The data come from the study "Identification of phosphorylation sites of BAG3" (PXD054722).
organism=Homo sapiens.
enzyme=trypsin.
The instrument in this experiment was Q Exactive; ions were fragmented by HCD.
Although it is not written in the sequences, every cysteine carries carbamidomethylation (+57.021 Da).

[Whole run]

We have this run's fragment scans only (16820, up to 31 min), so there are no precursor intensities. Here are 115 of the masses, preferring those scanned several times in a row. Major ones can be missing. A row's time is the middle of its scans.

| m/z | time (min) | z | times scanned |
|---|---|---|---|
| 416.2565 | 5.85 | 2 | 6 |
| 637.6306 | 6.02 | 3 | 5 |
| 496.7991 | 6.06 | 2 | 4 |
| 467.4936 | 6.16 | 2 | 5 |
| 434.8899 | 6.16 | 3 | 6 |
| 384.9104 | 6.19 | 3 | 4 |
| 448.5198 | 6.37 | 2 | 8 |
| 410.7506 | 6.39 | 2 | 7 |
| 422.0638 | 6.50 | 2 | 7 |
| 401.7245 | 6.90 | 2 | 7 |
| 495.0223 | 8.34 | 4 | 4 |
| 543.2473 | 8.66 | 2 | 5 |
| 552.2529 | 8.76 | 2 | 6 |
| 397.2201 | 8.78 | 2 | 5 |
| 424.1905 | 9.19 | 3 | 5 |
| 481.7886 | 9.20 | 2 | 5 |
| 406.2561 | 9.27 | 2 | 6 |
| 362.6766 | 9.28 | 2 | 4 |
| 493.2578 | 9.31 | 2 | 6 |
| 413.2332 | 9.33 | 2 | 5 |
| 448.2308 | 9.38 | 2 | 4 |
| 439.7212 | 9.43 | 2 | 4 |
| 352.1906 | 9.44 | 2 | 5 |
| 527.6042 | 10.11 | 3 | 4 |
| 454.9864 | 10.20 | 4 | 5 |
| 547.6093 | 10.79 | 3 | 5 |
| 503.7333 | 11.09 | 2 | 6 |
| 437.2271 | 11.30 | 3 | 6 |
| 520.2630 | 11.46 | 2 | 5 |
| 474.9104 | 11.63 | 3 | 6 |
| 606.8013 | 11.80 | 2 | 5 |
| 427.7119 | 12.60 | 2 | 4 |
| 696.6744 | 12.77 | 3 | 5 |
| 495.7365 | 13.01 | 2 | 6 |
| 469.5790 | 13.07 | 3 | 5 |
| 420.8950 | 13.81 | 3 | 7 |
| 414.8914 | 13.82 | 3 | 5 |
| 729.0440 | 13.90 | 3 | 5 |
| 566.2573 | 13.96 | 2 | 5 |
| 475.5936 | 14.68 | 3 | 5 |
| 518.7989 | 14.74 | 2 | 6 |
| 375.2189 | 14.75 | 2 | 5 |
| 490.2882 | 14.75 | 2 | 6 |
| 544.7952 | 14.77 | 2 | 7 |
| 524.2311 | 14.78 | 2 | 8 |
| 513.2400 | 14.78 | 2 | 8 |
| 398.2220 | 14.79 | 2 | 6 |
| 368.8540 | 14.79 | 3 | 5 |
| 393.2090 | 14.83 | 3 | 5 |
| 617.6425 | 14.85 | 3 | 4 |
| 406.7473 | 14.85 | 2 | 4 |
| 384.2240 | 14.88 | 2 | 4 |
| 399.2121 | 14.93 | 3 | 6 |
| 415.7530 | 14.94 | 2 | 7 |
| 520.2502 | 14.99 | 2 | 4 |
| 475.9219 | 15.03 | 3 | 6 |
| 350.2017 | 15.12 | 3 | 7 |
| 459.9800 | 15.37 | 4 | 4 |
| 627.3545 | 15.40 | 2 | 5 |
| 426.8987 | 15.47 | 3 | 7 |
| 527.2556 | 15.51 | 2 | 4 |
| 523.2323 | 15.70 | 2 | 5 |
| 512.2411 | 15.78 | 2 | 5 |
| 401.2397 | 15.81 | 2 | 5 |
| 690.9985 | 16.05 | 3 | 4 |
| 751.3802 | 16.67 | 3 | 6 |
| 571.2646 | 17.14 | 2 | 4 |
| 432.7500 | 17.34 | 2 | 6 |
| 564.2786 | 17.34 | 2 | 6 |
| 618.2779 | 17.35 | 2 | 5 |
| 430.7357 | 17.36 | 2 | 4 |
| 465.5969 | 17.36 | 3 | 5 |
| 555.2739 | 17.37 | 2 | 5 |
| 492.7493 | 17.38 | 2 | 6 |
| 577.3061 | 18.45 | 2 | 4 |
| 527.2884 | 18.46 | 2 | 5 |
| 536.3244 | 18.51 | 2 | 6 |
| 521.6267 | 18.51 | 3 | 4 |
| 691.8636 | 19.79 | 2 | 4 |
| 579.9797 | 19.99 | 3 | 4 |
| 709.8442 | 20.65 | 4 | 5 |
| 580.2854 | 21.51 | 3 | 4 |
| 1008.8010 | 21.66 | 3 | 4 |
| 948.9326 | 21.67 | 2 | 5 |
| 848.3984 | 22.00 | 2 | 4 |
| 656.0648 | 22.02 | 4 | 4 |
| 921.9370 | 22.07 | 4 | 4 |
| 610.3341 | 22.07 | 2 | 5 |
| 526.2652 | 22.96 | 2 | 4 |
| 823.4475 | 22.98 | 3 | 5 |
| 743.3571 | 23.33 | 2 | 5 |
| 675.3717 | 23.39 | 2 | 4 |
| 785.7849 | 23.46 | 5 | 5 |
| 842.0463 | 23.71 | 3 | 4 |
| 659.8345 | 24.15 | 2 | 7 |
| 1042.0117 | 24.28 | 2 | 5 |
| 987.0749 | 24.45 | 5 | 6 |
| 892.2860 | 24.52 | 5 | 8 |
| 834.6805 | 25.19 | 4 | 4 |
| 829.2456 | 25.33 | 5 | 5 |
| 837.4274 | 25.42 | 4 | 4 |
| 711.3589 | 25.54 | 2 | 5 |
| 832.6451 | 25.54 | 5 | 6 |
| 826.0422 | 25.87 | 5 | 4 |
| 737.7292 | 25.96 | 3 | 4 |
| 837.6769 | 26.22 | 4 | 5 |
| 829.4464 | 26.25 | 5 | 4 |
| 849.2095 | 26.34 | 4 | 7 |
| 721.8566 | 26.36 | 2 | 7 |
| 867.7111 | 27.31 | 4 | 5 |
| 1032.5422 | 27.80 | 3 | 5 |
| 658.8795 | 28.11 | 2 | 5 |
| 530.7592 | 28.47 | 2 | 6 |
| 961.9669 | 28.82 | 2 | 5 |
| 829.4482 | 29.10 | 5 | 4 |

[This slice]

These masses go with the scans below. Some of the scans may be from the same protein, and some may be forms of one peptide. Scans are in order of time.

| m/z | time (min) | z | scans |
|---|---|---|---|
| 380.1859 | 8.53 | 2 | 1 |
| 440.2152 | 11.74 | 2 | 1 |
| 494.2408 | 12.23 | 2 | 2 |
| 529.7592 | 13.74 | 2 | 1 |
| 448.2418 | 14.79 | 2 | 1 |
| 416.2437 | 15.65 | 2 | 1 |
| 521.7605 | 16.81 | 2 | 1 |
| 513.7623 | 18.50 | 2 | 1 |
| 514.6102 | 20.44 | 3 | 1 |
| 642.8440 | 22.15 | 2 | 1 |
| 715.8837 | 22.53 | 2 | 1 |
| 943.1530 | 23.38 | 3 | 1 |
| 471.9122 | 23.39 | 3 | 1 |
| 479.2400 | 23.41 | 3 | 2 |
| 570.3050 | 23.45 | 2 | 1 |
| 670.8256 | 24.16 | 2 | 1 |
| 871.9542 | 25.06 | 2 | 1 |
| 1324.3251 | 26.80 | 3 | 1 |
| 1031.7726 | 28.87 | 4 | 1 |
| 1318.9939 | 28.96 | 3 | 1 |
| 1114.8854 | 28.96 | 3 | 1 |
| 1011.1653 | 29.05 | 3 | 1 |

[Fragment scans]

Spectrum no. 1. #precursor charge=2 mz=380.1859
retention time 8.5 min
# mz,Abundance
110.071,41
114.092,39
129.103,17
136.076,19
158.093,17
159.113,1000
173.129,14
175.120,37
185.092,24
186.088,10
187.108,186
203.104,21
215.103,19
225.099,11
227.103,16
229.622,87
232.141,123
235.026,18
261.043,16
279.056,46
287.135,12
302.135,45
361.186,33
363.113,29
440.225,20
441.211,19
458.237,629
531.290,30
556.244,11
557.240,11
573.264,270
Annotated peaks: 158.09 is y1-NH3, 159.11 is a2, 175.12 is y1, 187.11 is b2, 215.10 is int(VD), 227.10 is int(PE), 229.62 is y4++, 232.14 is y2, 287.14 is y5++, 302.14 is b3, 361.19 is y3, 440.23 is y4-H2O, 441.21 is y4-NH3, 458.24 is y4, 573.26 is y5
Best match: SVDPEGR
Estimated confidence: very strong, 98%
From: BAG family molecular chaperone regulator 3 (BAG3, O95817)

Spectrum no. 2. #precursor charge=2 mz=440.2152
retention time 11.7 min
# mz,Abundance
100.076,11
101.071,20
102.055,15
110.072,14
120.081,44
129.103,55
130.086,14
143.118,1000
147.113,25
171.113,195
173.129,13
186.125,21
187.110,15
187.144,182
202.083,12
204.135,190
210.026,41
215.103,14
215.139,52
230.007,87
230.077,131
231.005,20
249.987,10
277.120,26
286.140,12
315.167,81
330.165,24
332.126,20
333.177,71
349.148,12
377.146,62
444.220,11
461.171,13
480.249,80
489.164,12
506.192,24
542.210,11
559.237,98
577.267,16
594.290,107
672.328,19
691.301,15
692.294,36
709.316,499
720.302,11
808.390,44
Annotated peaks: 102.06 is Imm-E, 120.08 is Imm-F, 129.10 is y1-H2O, 130.09 is y1-NH3, 143.12 is a2, 147.11 is y1, 171.11 is b2, 186.13 is y2-H2O, 187.11 is y2-NH3, 202.08 is int(DN-CO), 204.14 is y2, 215.10 is int(VD), 230.08 is int(DN), 277.12 is int(FE), 286.14 is b3, 315.17 is y3-H2O, 333.18 is y3, 377.15 is int(DNF), 480.25 is y4, 506.19 is int(DNFE), 577.27 is y5-NH3, 594.29 is y5, 691.30 is y6-H2O, 692.29 is y6-NH3, 709.32 is y6, 808.39 is y7
Best match: AVDNFEGK
Estimated confidence: very strong, 99%
From: BAG family molecular chaperone regulator 3 (BAG3, O95817)

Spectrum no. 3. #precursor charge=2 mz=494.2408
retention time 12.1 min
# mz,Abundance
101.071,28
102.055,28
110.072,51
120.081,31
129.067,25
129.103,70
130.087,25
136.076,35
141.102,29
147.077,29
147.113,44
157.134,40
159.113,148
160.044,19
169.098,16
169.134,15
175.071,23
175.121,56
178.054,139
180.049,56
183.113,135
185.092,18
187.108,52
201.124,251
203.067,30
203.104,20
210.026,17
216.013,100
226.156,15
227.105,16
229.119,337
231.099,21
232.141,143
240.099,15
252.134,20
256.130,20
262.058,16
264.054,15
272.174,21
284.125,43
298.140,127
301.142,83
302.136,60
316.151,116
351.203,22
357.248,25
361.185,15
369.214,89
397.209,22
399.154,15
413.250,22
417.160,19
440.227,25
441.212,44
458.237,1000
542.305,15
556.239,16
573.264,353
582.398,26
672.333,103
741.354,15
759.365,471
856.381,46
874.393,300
Relative to scan 1, this peptide measures about 228.11 Da heavier. Shared peaks include scan 1's y1, y2, y3, y4 and y5.
Annotated peaks: 102.06 is Imm-E, 159.11 is int(SV-CO), 169.10 is int(SV-H2O), 175.07 is int(DS-CO), 175.12 is y1, 187.11 is int(SV), 201.12 is a2, 203.07 is int(DS), 227.11 is int(PE), 229.12 is b2, 232.14 is y2, 284.13 is int(PEG), 298.14 is b3-H2O, 302.14 is int(DSV), 316.15 is b3, 361.19 is y3, 397.21 is b4-H2O, 399.15 is int(DPEG), 417.16 is int(DSVD), 440.23 is y4-H2O, 441.21 is y4-NH3, 458.24 is y4, 556.24 is y5-NH3, 573.26 is y5, 672.33 is y6, 741.35 is y7-H2O, 759.37 is y7, 856.38 is y8-H2O, 874.39 is y8
Best match: LDSVDPEGR
Estimated confidence: very strong, 99%
From: BAG family molecular chaperone regulator 3 (BAG3, O95817)

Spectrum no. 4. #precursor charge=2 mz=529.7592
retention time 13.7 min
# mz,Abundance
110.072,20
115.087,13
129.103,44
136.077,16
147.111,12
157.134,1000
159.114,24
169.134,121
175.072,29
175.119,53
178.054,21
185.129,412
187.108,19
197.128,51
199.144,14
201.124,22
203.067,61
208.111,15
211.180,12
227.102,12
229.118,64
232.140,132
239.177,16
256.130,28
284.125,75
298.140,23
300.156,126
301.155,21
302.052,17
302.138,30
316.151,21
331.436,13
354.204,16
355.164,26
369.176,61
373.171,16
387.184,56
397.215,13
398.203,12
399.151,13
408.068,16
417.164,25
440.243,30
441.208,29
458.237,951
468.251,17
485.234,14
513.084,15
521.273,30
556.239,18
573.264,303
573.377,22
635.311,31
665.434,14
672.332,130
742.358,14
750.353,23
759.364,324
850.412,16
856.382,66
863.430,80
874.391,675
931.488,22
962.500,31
Against scan 3, this peptide measures about 71.04 Da heavier. Recurring here: that scan's y1, y2, y4, y5, y6, y7 and y8. Shifted by that mass: scan 3's b2 to 300.16 (b3 here), b3 to 387.18 (b4 here).
Annotated peaks: 157.13 is a2, 159.11 is int(SV-CO), 175.07 is int(DS-CO), 175.12 is y1, 185.13 is b2, 187.11 is int(SV), 201.12 is int(LD-CO), 203.07 is int(DS), 227.10 is int(PE), 229.12 is int(LD), 232.14 is y2, 284.13 is int(PEG), 298.14 is int(LDS-H2O), 300.16 is b3, 302.14 is int(DSV), 316.15 is int(LDS), 369.18 is b4-H2O, 387.18 is b4, 399.15 is int(DPEG), 417.16 is int(DSVD), 441.21 is y4-NH3, 458.24 is y4, 468.25 is b5-H2O, 485.23 is y9-H2O++, 556.24 is y5-NH3, 573.26 is y5, 672.33 is y6, 759.36 is y7, 856.38 is y8-H2O, 874.39 is y8
Best match: ALDSVDPEGR
Estimated confidence: very strong, 99%
From: BAG family molecular chaperone regulator 3 (BAG3, O95817)

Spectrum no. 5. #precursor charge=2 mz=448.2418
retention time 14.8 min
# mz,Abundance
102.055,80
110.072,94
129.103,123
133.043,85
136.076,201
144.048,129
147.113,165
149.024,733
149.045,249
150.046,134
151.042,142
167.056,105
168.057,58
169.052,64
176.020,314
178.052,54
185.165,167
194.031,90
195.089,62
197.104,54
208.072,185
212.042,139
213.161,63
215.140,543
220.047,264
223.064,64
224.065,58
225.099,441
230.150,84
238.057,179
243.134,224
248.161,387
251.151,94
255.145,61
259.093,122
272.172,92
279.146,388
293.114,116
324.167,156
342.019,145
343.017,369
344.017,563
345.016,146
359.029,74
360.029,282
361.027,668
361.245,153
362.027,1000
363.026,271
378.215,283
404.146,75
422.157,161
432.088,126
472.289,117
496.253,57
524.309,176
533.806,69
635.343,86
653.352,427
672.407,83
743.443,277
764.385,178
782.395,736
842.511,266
Annotated peaks: 102.06 is Imm-E, 129.10 is y1-H2O, 136.08 is Imm-Y, 147.11 is y1, 215.14 is a2, 230.15 is y2-H2O, 243.13 is b2, 248.16 is y2, 361.25 is y3, 404.15 is int(EEY-H2O), 422.16 is int(EEY), 524.31 is y4, 635.34 is y5-H2O, 653.35 is y5, 764.39 is y6-H2O, 782.40 is y6
Best match: IEEYLTK
Estimated confidence: very strong, 99%
From: BAG family molecular chaperone regulator 3 (BAG3, O95817)

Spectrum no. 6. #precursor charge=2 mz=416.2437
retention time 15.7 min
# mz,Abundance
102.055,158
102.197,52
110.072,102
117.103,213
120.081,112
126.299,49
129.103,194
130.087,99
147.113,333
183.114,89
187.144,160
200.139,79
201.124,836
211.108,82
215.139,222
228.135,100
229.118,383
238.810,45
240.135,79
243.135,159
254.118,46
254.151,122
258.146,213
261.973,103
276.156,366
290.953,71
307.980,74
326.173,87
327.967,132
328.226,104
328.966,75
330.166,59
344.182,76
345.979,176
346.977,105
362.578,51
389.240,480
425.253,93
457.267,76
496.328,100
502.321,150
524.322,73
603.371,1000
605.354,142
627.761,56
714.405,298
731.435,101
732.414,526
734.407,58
Annotated peaks: 102.06 is Imm-E, 129.10 is y1-H2O, 130.09 is y1-NH3, 147.11 is y1, 187.14 is int(TI-CO), 201.12 is a2, 211.11 is b2-H2O, 215.14 is int(TI), 229.12 is b2, 243.14 is int(LE), 258.15 is y2-H2O, 276.16 is y2, 326.17 is int(Q(deam)TI-H2O), 328.23 is int(TIL), 330.17 is b3, 344.18 is int(Q(deam)TI), 389.24 is y3, 457.27 is int(Q(deam)TIL), 502.32 is y4, 603.37 is y5, 714.41 is y6-H2O, 732.41 is y6
Best match: VQ(deam)TILEK
Estimated confidence: very strong, 99%
From: BAG family molecular chaperone regulator 3 (BAG3, O95817)

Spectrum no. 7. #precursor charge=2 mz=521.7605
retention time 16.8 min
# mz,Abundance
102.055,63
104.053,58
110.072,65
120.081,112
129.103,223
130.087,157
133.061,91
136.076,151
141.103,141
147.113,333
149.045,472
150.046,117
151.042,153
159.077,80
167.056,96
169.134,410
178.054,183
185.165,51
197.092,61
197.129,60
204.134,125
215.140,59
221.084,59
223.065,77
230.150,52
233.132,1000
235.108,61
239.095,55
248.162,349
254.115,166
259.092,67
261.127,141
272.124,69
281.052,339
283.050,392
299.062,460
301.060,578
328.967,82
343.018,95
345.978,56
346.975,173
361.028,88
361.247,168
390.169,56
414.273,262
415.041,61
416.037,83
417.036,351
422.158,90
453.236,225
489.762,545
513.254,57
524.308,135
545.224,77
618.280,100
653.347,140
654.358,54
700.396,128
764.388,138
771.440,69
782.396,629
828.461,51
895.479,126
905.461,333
Compared with scan 5, this peptide measures about 147.04 Da heavier. Shared peaks include scan 5's y1, y2, y3, y4, y5 and y6. Shifted by that mass: that scan's b2 to 390.17 (b3 here).
Annotated peaks: 102.06 is Imm-E, 104.05 is Imm-M, 129.10 is y1-H2O, 130.09 is y1-NH3, 136.08 is Imm-Y, 147.11 is y1, 197.13 is b2-CH4SO, 230.15 is y2-H2O, 233.13 is a2, 248.16 is y2, 261.13 is b2, 361.25 is y3, 390.17 is b3, 422.16 is int(EEY), 489.76 is p-CH4SO++, 524.31 is y4, 618.28 is b5-CH4SO, 653.35 is y5, 764.39 is y6-H2O, 782.40 is y6, 895.48 is y7
Best match: M(ox)IEEYLTK
Estimated confidence: very strong, 99%
From: BAG family molecular chaperone regulator 3 (BAG3, O95817)

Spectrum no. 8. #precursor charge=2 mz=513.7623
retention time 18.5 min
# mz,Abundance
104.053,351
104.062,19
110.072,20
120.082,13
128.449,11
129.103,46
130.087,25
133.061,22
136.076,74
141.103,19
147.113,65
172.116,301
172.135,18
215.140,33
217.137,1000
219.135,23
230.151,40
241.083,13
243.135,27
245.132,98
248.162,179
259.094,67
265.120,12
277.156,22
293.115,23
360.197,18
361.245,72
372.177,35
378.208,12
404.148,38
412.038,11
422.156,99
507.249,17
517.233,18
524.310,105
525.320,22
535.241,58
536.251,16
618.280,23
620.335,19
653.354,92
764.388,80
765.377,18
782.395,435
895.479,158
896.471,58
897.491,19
Against scan 7, this peptide measures about 16.00 Da lighter. Recurring here: that scan's y1, y2, y3, y4, y5, y6 and y7. Shifted by that mass: that scan's b2 to 245.13.
Annotated peaks: 104.05 is Imm-M, 129.10 is y1-H2O, 130.09 is y1-NH3, 136.08 is Imm-Y, 147.11 is y1, 215.14 is int(LT), 217.14 is a2, 230.15 is y2-H2O, 241.08 is int(EE-H2O), 243.14 is int(IE), 245.13 is b2, 248.16 is y2, 259.09 is int(EE), 265.12 is int(EY-CO), 277.16 is int(YL), 293.12 is int(EY), 361.25 is y3, 372.18 is int(IEE), 404.15 is int(EEY-H2O), 422.16 is int(EEY), 507.25 is int(EYLT), 524.31 is y4, 535.24 is int(IEEY), 653.35 is y5, 764.39 is y6-H2O, 782.40 is y6, 895.48 is y7
Best match: MIEEYLTK
Estimated confidence: very strong, 99%
From: BAG family molecular chaperone regulator 3 (BAG3, O95817)

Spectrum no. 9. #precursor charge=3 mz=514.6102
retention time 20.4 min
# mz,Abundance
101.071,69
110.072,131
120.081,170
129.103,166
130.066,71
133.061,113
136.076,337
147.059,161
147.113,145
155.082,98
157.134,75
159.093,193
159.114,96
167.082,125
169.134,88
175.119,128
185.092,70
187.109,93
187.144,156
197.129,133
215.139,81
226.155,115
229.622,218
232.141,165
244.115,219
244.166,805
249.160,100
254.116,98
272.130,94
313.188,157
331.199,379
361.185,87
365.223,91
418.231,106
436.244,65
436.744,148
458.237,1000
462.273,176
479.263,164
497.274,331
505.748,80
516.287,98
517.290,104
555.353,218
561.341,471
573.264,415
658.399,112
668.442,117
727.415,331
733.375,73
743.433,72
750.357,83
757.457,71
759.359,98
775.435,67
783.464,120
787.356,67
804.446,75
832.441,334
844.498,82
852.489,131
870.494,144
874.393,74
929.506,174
Relative to scan 4, this peptide measures about 483.30 Da heavier. The peaks in common include that scan's y1, y2, y4, y5, y7 and y8. Shifted by that mass: that scan's b2 to 668.44 (b6 here), b3 to 783.46 (b7 here), b4 to 870.49 (b8 here).
Annotated peaks: 175.12 is y1, 229.62 is y4++, 232.14 is y2, 361.19 is y3, 458.24 is y4, 555.35 is b5, 573.26 is y5, 668.44 is b6, 759.36 is y7, 783.46 is b7, 852.49 is b8-H2O, 870.49 is b8, 874.39 is y8
Best match: KELLALDSVDPEGR
Estimated confidence: very strong, 99%
From: BAG family molecular chaperone regulator 3 (BAG3, O95817)

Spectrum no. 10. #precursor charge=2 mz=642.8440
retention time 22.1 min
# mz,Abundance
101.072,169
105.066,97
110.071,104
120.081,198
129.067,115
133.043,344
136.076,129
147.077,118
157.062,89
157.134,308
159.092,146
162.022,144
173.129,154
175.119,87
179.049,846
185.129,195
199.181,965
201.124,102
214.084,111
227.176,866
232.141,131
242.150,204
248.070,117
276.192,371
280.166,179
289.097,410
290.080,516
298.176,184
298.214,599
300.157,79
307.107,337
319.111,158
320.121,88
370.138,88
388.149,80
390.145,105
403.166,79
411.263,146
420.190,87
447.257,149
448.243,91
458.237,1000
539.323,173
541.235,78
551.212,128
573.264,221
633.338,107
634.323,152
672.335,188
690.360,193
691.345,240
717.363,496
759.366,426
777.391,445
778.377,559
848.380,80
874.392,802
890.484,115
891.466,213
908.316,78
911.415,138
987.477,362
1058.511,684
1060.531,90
Relative to scan 4, the neutral mass is about 226.17 Da heavier. Shared peaks include that scan's y1, y2, y4, y5, y6, y7 and y8.
Annotated peaks: 175.12 is y1, 199.18 is a2, 227.18 is b2, 232.14 is y2, 298.21 is b3, 300.16 is int(ALD), 458.24 is y4, 573.26 is y5, 672.34 is y6, 759.37 is y7, 874.39 is y8, 987.48 is y9, 1058.51 is y10
Best match: LLALDSVDPEGR
Estimated confidence: very strong, 99%
From: BAG family molecular chaperone regulator 3 (BAG3, O95817)

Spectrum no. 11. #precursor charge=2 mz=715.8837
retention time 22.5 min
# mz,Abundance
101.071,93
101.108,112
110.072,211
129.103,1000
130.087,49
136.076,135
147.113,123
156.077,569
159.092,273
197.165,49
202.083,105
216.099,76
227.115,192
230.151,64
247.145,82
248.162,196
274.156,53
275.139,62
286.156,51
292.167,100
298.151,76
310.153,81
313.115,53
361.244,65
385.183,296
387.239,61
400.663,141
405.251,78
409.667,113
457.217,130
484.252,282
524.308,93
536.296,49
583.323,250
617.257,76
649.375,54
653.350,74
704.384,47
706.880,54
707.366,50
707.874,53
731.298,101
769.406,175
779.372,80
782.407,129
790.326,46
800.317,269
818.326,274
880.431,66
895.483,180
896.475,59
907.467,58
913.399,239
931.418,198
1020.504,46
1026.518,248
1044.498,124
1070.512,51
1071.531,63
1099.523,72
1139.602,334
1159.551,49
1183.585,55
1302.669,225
Against scan 8, this peptide measures about 404.24 Da heavier. The peaks in common include that scan's y1, y2, y3, y4, y5, y6 and y7. Moved by the same mass: scan 8's b2 to 649.38 (b5 here).
Annotated peaks: 101.11 is a1, 129.10 is y1-H2O, 130.09 is y1-NH3, 136.08 is Imm-Y, 147.11 is y1, 230.15 is y2-H2O, 248.16 is y2, 274.16 is b2-H2O, 275.14 is b2-NH3, 292.17 is b2, 361.24 is y3, 387.24 is b3-H2O, 405.25 is b3, 524.31 is y4, 536.30 is b4, 649.38 is b5, 653.35 is y5, 706.88 is p-H2O++, 707.37 is p-NH3++, 707.87 is p-NH3++ M+1, 782.41 is y6, 895.48 is y7, 907.47 is b7, 1026.52 is y8, 1070.51 is b8, 1139.60 is y9, 1302.67 is y10
Best match: KYLMIEEYLTK
Estimated confidence: very strong, 99%
From: BAG family molecular chaperone regulator 3 (BAG3, O95817)

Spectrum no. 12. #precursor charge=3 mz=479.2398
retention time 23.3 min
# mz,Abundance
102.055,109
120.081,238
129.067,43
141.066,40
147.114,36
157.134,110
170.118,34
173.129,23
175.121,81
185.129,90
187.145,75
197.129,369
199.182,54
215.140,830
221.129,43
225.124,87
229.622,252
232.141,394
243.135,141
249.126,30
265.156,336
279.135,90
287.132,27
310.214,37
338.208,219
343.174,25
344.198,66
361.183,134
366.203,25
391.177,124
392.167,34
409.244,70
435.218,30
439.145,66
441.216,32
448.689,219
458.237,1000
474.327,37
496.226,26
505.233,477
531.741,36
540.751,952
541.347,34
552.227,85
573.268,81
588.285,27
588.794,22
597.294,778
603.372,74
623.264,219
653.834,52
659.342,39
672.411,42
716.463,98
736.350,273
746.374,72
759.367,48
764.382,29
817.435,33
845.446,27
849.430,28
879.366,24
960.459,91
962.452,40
Against scan 9, the neutral mass is about 106.11 Da lighter. Shared peaks include scan 9's y1, y2, y3, y4, y4++, y5 and y7. Shifted by that mass: scan 9's b8 to 764.38 (b7 here).
Annotated peaks: 102.06 is a1, 157.13 is int(LA-CO), 175.12 is y1, 185.13 is int(LA), 215.14 is a2, 225.12 is b2-H2O, 229.62 is y4++, 232.14 is y2, 243.14 is b2, 287.13 is y5++, 338.21 is b3-H2O, 343.17 is y3-H2O, 361.18 is y3, 409.24 is b4-H2O, 439.15 is int(D(na)SVD), 441.22 is y4-NH3, 448.69 is y8++, 458.24 is y4, 496.23 is y9-H2O++, 505.23 is y9++, 531.74 is y10-H2O++, 540.75 is y10++, 573.27 is y5, 588.29 is y11-H2O++, 597.29 is y11++, 653.83 is y12++, 659.34 is b6-H2O, 746.37 is b7-H2O, 759.37 is y7, 764.38 is b7, 845.45 is b8-H2O, 960.46 is b9-H2O
Best match: ELLALDSVDPEGR with a sodium ion in place of a proton (+21.982 Da) (unlocalised)
Estimated confidence: strong, 90%
From: BAG family molecular chaperone regulator 3 (BAG3, O95817)

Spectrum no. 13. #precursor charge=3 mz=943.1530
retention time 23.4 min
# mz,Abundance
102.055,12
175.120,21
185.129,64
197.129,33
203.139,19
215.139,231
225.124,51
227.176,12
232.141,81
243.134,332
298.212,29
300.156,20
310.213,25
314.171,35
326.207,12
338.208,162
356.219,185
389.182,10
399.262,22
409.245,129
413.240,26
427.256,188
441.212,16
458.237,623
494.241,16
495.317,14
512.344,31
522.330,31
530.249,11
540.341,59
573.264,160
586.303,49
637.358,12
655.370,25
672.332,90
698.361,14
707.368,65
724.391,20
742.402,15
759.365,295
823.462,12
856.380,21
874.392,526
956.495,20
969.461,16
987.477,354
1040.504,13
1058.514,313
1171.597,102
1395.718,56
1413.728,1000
Annotated peaks: 102.06 is Imm-E, 175.12 is y1, 185.13 is int(LA), 197.13 is int(LT-H2O), 215.14 is int(LT), 225.12 is int(IE-H2O), 227.18 is int(LL), 232.14 is y2, 243.13 is int(IE), 298.21 is int(LLA), 300.16 is int(ALD), 338.21 is int(ELL-H2O), 356.22 is int(ELL), 413.24 is int(LALD), 427.26 is int(ELLA), 441.21 is y4-NH3, 458.24 is y4, 494.24 is y9++, 573.26 is y5, 586.30 is y11++, 672.33 is y6, 698.36 is b11-NH3++, 707.37 is y13++, 759.37 is y7, 856.38 is y8-H2O, 874.39 is y8, 969.46 is y9-H2O, 987.48 is y9, 1040.50 is y10-H2O, 1058.51 is y10, 1171.60 is y11, 1395.72 is b11-NH3, 1413.73 is y13
Best match: KYLMIEEYLTKELLALDSVDPEGR picked at isotope +2
Estimated confidence: strong, 90%
From: BAG family molecular chaperone regulator 3 (BAG3, O95817)

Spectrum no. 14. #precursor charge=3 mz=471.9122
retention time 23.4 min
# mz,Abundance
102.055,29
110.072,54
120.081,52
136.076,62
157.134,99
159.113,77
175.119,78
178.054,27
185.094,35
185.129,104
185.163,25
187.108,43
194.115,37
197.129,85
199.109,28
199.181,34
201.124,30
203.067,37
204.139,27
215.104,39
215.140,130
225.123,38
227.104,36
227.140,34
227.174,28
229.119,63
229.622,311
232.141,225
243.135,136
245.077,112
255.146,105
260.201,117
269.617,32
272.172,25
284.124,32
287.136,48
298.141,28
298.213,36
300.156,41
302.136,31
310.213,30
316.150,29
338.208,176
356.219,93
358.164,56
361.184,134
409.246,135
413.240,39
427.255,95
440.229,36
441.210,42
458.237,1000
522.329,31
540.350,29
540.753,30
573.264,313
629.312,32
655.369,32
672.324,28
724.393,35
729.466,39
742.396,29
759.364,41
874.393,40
Against scan 12, this peptide measures about 21.98 Da lighter. Shared peaks include scan 12's y1, y2, y3, y4, y4++, y5, y5++ and y7. Moved by the same mass: scan 12's b7 to 742.40.
Annotated peaks: 102.06 is a1, 157.13 is int(LA-CO), 159.11 is int(SV-CO), 175.12 is y1, 185.13 is int(LA), 187.11 is int(SV), 199.11 is int(PE-CO), 199.18 is int(LL-CO), 201.12 is int(LD-CO), 203.07 is int(DS), 215.10 is int(VD), 215.14 is a2, 225.12 is b2-H2O, 227.10 is int(PE), 227.17 is int(LL), 229.12 is int(LD), 229.62 is y4++, 232.14 is y2, 243.14 is b2, 284.12 is int(PEG), 287.14 is y5++, 298.14 is int(LDS-H2O), 298.21 is int(LLA), 300.16 is int(ALD), 302.14 is int(DSV), 316.15 is int(LDS), 338.21 is b3-H2O, 356.22 is b3, 361.18 is y3, 409.25 is b4-H2O, 413.24 is int(LALD), 427.26 is b4, 440.23 is y4-H2O, 441.21 is y4-NH3, 458.24 is y4, 522.33 is b5-H2O, 573.26 is y5, 655.37 is b6, 724.39 is b7-H2O, 742.40 is b7, 759.36 is y7, 874.39 is y8
Best match: ELLALDSVDPEGR
Estimated confidence: very strong, 99%
From: BAG family molecular chaperone regulator 3 (BAG3, O95817)

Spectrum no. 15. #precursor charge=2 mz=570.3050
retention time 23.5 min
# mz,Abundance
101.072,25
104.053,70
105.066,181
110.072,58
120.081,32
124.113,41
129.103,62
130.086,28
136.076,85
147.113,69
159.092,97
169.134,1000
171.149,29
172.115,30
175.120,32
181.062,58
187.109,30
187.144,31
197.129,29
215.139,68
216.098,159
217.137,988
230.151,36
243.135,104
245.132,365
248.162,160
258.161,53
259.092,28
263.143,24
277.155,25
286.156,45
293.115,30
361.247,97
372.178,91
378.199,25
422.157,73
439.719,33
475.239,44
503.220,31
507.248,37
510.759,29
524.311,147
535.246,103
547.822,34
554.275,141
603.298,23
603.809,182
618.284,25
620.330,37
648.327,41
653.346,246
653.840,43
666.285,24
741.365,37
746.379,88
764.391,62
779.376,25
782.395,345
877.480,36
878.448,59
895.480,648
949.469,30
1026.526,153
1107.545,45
Compared with scan 8, the neutral mass is about 113.09 Da heavier. Recurring here: scan 8's y1, y2, y3, y4, y5, y6 and y7.
Annotated peaks: 104.05 is Imm-M, 129.10 is y1-H2O, 130.09 is y1-NH3, 136.08 is Imm-Y, 147.11 is y1, 187.14 is int(LT-CO), 197.13 is int(LT-H2O), 215.14 is int(LT), 217.14 is a2, 230.15 is y2-H2O, 243.14 is int(IE), 245.13 is b2, 248.16 is y2, 259.09 is int(EE), 277.16 is int(YL), 293.12 is int(EY), 361.25 is y3, 372.18 is int(IEE), 422.16 is int(EEY), 503.22 is int(MIEE), 507.25 is int(EYLT), 524.31 is y4, 535.25 is int(IEEY), 653.35 is y5, 764.39 is y6-H2O, 779.38 is b6, 782.40 is y6, 877.48 is y7-H2O, 878.45 is y7-NH3, 895.48 is y7, 1026.53 is y8
Best match: LMIEEYLTK
Estimated confidence: very strong, 99%
From: BAG family molecular chaperone regulator 3 (BAG3, O95817)

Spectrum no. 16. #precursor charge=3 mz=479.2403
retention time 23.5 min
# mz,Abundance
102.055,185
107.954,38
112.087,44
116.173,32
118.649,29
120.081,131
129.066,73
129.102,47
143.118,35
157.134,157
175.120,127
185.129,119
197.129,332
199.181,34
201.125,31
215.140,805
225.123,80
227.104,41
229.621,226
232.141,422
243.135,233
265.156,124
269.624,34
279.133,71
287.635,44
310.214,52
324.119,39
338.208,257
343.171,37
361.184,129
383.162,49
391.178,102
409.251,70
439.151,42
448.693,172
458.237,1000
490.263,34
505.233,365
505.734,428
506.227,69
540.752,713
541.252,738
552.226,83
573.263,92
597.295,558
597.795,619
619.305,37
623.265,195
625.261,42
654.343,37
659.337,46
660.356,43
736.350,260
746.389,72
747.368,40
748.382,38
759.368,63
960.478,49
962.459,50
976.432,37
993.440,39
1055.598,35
The same precursor as scan 12 and at about the same time. Recurring here: scan 12's y4, y4++, y5, y7, y8++, y9++, y10++ and y11++.
Annotated peaks: 102.06 is a1, 112.09 is Imm-R-NH3, 157.13 is int(LA-CO), 175.12 is y1, 185.13 is int(LA), 215.14 is a2, 225.12 is b2-H2O, 227.10 is int(PE), 229.62 is y4++, 232.14 is y2, 243.14 is b2, 324.12 is int(D(na)SV), 338.21 is b3-H2O, 343.17 is y3-H2O, 361.18 is y3, 448.69 is y8++, 458.24 is y4, 505.23 is y9++, 505.73 is y9++ M+1, 540.75 is y10++, 541.25 is y10++ M+1, 573.26 is y5, 597.30 is y11++, 597.80 is y11++ M+1, 659.34 is b6-H2O, 759.37 is y7
Best match: ELLALDSVDPEGR + a sodium ion in place of a proton (+21.982 Da) (site open)
Estimated confidence: strong, 90%
From: BAG family molecular chaperone regulator 3 (BAG3, O95817)

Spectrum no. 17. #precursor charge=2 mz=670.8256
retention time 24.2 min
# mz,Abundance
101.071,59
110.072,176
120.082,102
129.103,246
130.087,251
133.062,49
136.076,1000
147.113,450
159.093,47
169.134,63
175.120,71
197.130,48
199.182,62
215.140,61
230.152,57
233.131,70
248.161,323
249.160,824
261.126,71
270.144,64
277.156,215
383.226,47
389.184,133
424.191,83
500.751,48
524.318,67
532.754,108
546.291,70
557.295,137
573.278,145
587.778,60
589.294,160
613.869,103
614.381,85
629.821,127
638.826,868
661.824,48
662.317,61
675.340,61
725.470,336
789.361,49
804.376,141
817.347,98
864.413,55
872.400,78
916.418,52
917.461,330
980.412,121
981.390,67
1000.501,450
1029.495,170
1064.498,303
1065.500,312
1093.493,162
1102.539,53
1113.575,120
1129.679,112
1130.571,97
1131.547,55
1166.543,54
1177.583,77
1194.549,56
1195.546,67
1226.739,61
Relative to scan 11, the neutral mass is about 90.12 Da lighter. Shared peaks include that scan's y1 and y2. Shifted by that mass: that scan's b7 to 817.35 (b6 here), b8 to 980.41 (b7 here).
Annotated peaks: 129.10 is y1-H2O, 130.09 is y1-NH3, 136.08 is Imm-Y, 147.11 is y1, 197.13 is int(LT-H2O), 215.14 is int(LT), 230.15 is y2-H2O, 233.13 is int(LM(ox)-CO), 248.16 is y2, 249.16 is a2, 261.13 is int(LM(ox)), 277.16 is b2, 424.19 is b3, 500.75 is y8-CH4SO++, 532.75 is y8++, 557.30 is y9-CH4SO++, 589.29 is y9++, 638.83 is p-CH4SO++, 661.82 is p-H2O++, 662.32 is p-NH3++, 675.34 is y5, 804.38 is y6, 817.35 is b6, 917.46 is y7, 980.41 is b7, 1000.50 is y8-CH4SO, 1029.50 is b8-CH4SO, 1064.50 is y8, 1065.50 is a8, 1093.49 is b8, 1166.54 is a9, 1177.58 is y9, 1194.55 is b9, 1195.55 is b9 M+1
Best match: YLM(ox)IEEYLTK with a sodium ion in place of a proton (+21.982 Da); the site is not settled
Estimated confidence: strong, 90%
From: BAG family molecular chaperone regulator 3 (BAG3, O95817)

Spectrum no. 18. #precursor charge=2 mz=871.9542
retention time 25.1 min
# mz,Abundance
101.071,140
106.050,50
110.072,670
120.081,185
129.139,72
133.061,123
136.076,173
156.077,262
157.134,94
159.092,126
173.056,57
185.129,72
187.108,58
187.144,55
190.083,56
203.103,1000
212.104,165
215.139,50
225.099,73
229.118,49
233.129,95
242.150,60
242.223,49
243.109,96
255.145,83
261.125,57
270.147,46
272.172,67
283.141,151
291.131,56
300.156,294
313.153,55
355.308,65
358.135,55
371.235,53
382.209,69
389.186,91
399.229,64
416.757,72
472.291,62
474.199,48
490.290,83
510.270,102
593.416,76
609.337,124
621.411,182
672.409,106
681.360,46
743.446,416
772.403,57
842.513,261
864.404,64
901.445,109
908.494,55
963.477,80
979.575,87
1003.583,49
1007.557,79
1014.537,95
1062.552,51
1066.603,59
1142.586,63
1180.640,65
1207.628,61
Annotated peaks: 101.07 is Imm-Q, 106.05 is y1, 136.08 is Imm-Y, 157.13 is a2, 185.13 is b2, 203.10 is y2, 283.14 is int(PGQ), 300.16 is b3, 313.15 is y3-H2O, 382.21 is int(VPGQ), 399.23 is b4, 510.27 is int(PGQVQ), 609.34 is int(PGQVQV), 681.36 is b7, 908.49 is b9, 963.48 is y8, 1007.56 is b10, 1062.55 is y9
Best match: AIDVPGQVQVYELQPS
Estimated confidence: very strong, 99%
From: BAG family molecular chaperone regulator 3 (BAG3, O95817)

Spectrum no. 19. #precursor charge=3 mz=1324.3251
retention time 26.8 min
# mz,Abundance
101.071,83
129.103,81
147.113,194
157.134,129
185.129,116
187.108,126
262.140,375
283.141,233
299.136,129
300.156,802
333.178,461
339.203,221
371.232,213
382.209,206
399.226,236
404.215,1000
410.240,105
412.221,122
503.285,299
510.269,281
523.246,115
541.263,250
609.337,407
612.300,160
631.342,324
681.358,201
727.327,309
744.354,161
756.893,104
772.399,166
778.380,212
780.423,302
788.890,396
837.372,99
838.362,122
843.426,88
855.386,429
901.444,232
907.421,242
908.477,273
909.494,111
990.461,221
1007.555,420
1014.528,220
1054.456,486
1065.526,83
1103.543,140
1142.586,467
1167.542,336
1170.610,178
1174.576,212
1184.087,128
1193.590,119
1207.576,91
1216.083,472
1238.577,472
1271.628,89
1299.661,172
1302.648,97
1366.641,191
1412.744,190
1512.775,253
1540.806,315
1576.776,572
Compared with scan 18, the neutral mass is about 2228.06 Da heavier. The peaks in common include scan 18's b2, b3, b4, b7, b9 and b10.
Annotated peaks: 101.07 is Imm-Q, 129.10 is y1-H2O, 147.11 is y1, 157.13 is a2, 185.13 is b2, 262.14 is y2, 283.14 is int(PGQ), 299.14 is int(PSN), 300.16 is b3, 333.18 is y3, 339.20 is int(LQP), 371.23 is a4, 382.21 is int(VPGQ), 399.23 is b4, 404.22 is y4, 410.24 is int(PLQA), 412.22 is int(PSNL), 503.29 is y5, 510.27 is int(PGQVQ), 541.26 is int(PSNLE), 609.34 is int(PGQVQV), 612.30 is int(PSNLEA), 631.34 is y7, 681.36 is b7, 756.89 is y15-CH4SO++, 778.38 is y8, 780.42 is b8, 788.89 is y15++, 843.43 is y9-CH4SO, 907.42 is y9, 908.48 is b9, 990.46 is y10-CH4SO, 1007.56 is b10, 1054.46 is y10, 1103.54 is y11-CH4SO, 1167.54 is y11, 1170.61 is b11, 1174.58 is y12-CH4SO, 1184.09 is y23-CH4SO++, 1207.58 is y23-NH3++, 1216.08 is y23++, 1238.58 is y12, 1299.66 is b12, 1366.64 is y13, 1412.74 is b13, 1512.78 is y15-CH4SO, 1540.81 is b14, 1576.78 is y15
Best match: AIDVPGQVQVYELQPSNLEADQPLQAIM(ox)EM(ox)GAVAADK
Estimated confidence: very strong, 99%
From: BAG family molecular chaperone regulator 3 (BAG3, O95817)

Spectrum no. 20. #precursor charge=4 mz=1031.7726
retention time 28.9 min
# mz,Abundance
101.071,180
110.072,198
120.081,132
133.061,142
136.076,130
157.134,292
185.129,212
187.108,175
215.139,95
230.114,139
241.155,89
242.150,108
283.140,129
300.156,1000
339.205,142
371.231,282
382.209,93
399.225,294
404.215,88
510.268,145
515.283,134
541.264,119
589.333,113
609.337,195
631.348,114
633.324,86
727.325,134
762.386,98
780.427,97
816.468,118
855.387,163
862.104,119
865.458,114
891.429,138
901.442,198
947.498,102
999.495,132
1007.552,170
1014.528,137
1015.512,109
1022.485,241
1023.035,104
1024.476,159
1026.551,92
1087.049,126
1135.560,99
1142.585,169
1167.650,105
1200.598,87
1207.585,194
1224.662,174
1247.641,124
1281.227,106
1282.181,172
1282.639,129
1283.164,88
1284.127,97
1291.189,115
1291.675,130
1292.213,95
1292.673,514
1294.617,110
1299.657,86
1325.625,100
Compared with scan 18, this peptide measures about 2381.17 Da heavier. Shared peaks include that scan's b2, b3, b4 and b10.
Annotated peaks: 101.07 is Imm-Q, 136.08 is Imm-Y, 157.13 is a2, 185.13 is b2, 187.11 is y2-NH3, 242.15 is int(AVA), 283.14 is int(PGQ), 300.16 is b3, 339.21 is int(LQP), 371.23 is a4, 382.21 is int(VPGQ), 399.23 is b4, 510.27 is int(PGQVQ), 541.26 is int(PSNLE), 589.33 is y6, 609.34 is int(PGQVQV), 780.43 is b8, 816.47 is y9, 862.10 is y25+++, 865.46 is y17++, 947.50 is y10, 1007.55 is b10, 1087.05 is y21++, 1200.60 is y23++, 1207.59 is y12, 1282.64 is b12-NH3, 1284.13 is y25-NH3++, 1299.66 is b12
Best match: AIDVPGQVQVYELQPSNLEADQPLQAIMEMGAVAADKGK
Estimated confidence: strong, 90%
From: BAG family molecular chaperone regulator 3 (BAG3, O95817)

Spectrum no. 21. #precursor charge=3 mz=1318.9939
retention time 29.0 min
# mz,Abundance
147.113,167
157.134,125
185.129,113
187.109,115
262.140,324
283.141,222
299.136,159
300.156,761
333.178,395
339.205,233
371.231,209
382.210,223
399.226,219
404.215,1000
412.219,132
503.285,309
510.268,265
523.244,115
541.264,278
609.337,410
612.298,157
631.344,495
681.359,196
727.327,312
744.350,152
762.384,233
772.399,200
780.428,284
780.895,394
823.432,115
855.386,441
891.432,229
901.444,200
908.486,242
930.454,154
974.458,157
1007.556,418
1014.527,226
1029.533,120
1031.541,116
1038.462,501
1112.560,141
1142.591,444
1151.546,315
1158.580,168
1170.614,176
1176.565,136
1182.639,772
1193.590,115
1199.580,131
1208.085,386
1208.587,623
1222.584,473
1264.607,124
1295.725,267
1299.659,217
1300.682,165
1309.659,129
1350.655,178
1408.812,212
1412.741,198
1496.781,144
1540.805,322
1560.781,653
Relative to scan 19, the neutral mass is about 15.99 Da lighter. Shared peaks include scan 19's b13, b14, y1, y2, y3, y4, y5 and y7. Moved by the same mass: scan 19's y8 to 762.38, y9 to 891.43, y10 to 1038.46, y11 to 1151.55, y12 to 1222.58.
Annotated peaks: 147.11 is y1, 157.13 is a2, 185.13 is b2, 262.14 is y2, 283.14 is int(PGQ), 299.14 is int(PSN), 300.16 is b3, 333.18 is y3, 339.21 is int(LQP), 371.23 is a4, 382.21 is int(VPGQ), 399.23 is b4, 404.22 is y4, 412.22 is int(PSNL), 503.29 is y5, 510.27 is int(PGQVQ), 541.26 is int(PSNLE), 609.34 is int(PGQVQV), 612.30 is int(PSNLEA), 631.34 is y7, 681.36 is b7, 762.38 is y8, 780.43 is b8, 780.90 is y15++, 891.43 is y9, 908.49 is b9, 974.46 is y10-CH4SO, 1007.56 is b10, 1038.46 is y10, 1151.55 is y11, 1158.58 is y12-CH4SO, 1170.61 is b11, 1199.58 is y23-NH3++, 1208.09 is y23++, 1208.59 is y23++ M+1, 1222.58 is y12, 1299.66 is b12, 1350.66 is y13, 1412.74 is b13, 1496.78 is y15-CH4SO, 1540.81 is b14, 1560.78 is y15
Best match: AIDVPGQVQVYELQPSNLEADQPLQAIM(ox)EMGAVAADK
Estimated confidence: very strong, 99%
From: BAG family molecular chaperone regulator 3 (BAG3, O95817)

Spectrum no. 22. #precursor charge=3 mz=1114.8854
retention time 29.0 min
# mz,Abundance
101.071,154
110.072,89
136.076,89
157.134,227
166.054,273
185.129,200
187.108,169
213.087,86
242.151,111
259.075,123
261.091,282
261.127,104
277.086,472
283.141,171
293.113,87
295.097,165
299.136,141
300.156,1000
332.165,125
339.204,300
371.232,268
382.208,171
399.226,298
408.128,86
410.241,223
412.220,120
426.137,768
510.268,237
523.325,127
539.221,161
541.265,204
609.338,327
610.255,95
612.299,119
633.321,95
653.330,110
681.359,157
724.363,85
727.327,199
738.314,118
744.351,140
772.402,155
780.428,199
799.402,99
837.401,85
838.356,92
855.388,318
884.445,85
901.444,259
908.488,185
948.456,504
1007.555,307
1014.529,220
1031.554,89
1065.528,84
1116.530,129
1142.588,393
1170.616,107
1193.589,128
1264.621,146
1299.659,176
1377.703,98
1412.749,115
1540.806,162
Compared with scan 21, this peptide measures about 612.33 Da lighter. Recurring here: scan 21's b7, b8, b9, b10, b11, b12, b13 and b14. Shifted by that mass: scan 21's y10 to 426.14 (y3 here), y11 to 539.22 (y4 here), y12 to 610.26 (y5 here), y13 to 738.31 (y6 here), y15 to 948.46 (y8 here).
Annotated peaks: 101.07 is Imm-Q, 136.08 is Imm-Y, 157.13 is a2, 166.05 is y1, 185.13 is b2, 242.15 is int(LQ), 261.09 is int(ME), 277.09 is y2-H2O, 283.14 is int(PGQ), 293.11 is int(YE), 295.10 is y2, 299.14 is int(PSN), 300.16 is b3, 339.20 is int(LQP), 371.23 is a4, 382.21 is int(VPGQ), 399.23 is b4, 408.13 is y3-H2O, 410.24 is int(PLQA), 412.22 is int(PSNL), 426.14 is y3, 510.27 is int(PGQVQ), 523.33 is int(PLQAI), 539.22 is y4, 541.27 is int(PSNLE), 609.34 is int(PGQVQV), 610.26 is y5, 612.30 is int(PSNLEA), 681.36 is b7, 738.31 is y6, 780.43 is b8, 908.49 is b9, 948.46 is y8, 1007.56 is b10, 1170.62 is b11, 1299.66 is b12, 1412.75 is b13, 1540.81 is b14
Best match: AIDVPGQVQVYELQPSNLEADQPLQAIMEM(ox)
Estimated confidence: very strong, 99%
From: BAG family molecular chaperone regulator 3 (BAG3, O95817)

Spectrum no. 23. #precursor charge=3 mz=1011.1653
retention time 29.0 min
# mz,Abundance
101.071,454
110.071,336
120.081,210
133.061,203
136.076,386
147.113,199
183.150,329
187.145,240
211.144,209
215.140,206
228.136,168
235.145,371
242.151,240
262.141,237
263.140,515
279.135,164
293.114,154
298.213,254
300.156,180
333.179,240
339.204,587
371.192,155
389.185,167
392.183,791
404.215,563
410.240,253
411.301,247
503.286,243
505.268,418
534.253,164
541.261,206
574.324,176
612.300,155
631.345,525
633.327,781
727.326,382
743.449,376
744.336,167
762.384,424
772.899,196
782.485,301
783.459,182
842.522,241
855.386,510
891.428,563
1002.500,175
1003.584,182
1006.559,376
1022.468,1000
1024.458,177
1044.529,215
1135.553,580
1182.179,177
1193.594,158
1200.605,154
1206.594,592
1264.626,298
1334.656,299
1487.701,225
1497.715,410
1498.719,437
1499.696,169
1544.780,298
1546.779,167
Relative to scan 21, the neutral mass is about 923.49 Da lighter. Recurring here: that scan's y1, y2, y3, y4, y5, y7, y8 and y9.
Annotated peaks: 101.07 is Imm-Q, 136.08 is Imm-Y, 147.11 is y1, 183.15 is int(PL-CO), 211.14 is int(PL), 228.14 is int(NL), 235.15 is a2, 242.15 is int(LQ), 262.14 is y2, 263.14 is b2, 293.11 is int(YE), 333.18 is y3, 339.20 is int(LQP), 371.19 is int(ELQ), 392.18 is b3, 404.22 is y4, 410.24 is int(PLQA), 503.29 is y5, 505.27 is b4, 541.26 is int(PSNLE), 574.32 is y6, 612.30 is int(PSNLEA), 631.35 is y7, 633.33 is b5, 762.38 is y8, 772.90 is y15++, 891.43 is y9, 1022.47 is y10, 1044.53 is b9, 1135.55 is y11, 1206.59 is y12, 1334.66 is y13, 1487.70 is b13, 1544.78 is y15
Best match: VYELQPSNLEADQPLQAIMEMGAVAADK
Estimated confidence: very strong, 99%
From: BAG family molecular chaperone regulator 3 (BAG3, O95817)

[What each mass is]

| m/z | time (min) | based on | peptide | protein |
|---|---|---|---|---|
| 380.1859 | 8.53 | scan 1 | SVDPEGR | BAG3 |
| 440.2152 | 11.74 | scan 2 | AVDNFEGK | BAG3 |
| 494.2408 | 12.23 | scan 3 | LDSVDPEGR | BAG3 |
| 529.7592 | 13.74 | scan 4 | ALDSVDPEGR | BAG3 |
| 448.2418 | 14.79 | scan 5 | IEEYLTK | BAG3 |
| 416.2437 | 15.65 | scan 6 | VQ(deam)TILEK | BAG3 |
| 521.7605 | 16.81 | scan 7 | M(ox)IEEYLTK | BAG3 |
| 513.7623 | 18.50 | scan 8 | MIEEYLTK | BAG3 |
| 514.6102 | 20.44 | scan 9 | KELLALDSVDPEGR | BAG3 |
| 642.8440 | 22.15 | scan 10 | LLALDSVDPEGR | BAG3 |
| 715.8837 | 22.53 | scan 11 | KYLMIEEYLTK | BAG3 |
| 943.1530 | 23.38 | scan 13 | KYLMIEEYLTKELLALDSVDPEGR picked at isotope +2 | BAG3 |
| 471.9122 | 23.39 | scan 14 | ELLALDSVDPEGR | BAG3 |
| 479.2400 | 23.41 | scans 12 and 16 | ELLALDSVDPEGR and a sodium ion in place of a proton (+21.982 Da), position not fixed by the fragments | BAG3 |
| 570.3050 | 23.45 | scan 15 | LMIEEYLTK | BAG3 |
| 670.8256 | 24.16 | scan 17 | YLM(ox)IEEYLTK with a sodium ion in place of a proton (+21.982 Da); the site is not settled | BAG3 |
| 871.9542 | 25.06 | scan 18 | AIDVPGQVQVYELQPS | BAG3 |
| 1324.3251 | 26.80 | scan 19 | AIDVPGQVQVYELQPSNLEADQPLQAIM(ox)EM(ox)GAVAADK | BAG3 |
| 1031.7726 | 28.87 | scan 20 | AIDVPGQVQVYELQPSNLEADQPLQAIMEMGAVAADKGK | BAG3 |
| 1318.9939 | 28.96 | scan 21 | AIDVPGQVQVYELQPSNLEADQPLQAIM(ox)EMGAVAADK | BAG3 |
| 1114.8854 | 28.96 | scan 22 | AIDVPGQVQVYELQPSNLEADQPLQAIMEM(ox) | BAG3 |
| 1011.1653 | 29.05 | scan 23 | VYELQPSNLEADQPLQAIMEMGAVAADK | BAG3 |

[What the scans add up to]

- Scans 1, 2, 3, 4, 5, 6, 7, 8, 9, 10, 11, 12, 13, 14, 15, 16, 17, 18, 19, 20, 21, 22 and 23: 19 peptides of BAG family molecular chaperone regulator 3 (BAG3, O95817). These scans cover residues 438-445, 450-473, 487-493 and 498-536 of its 575 residues.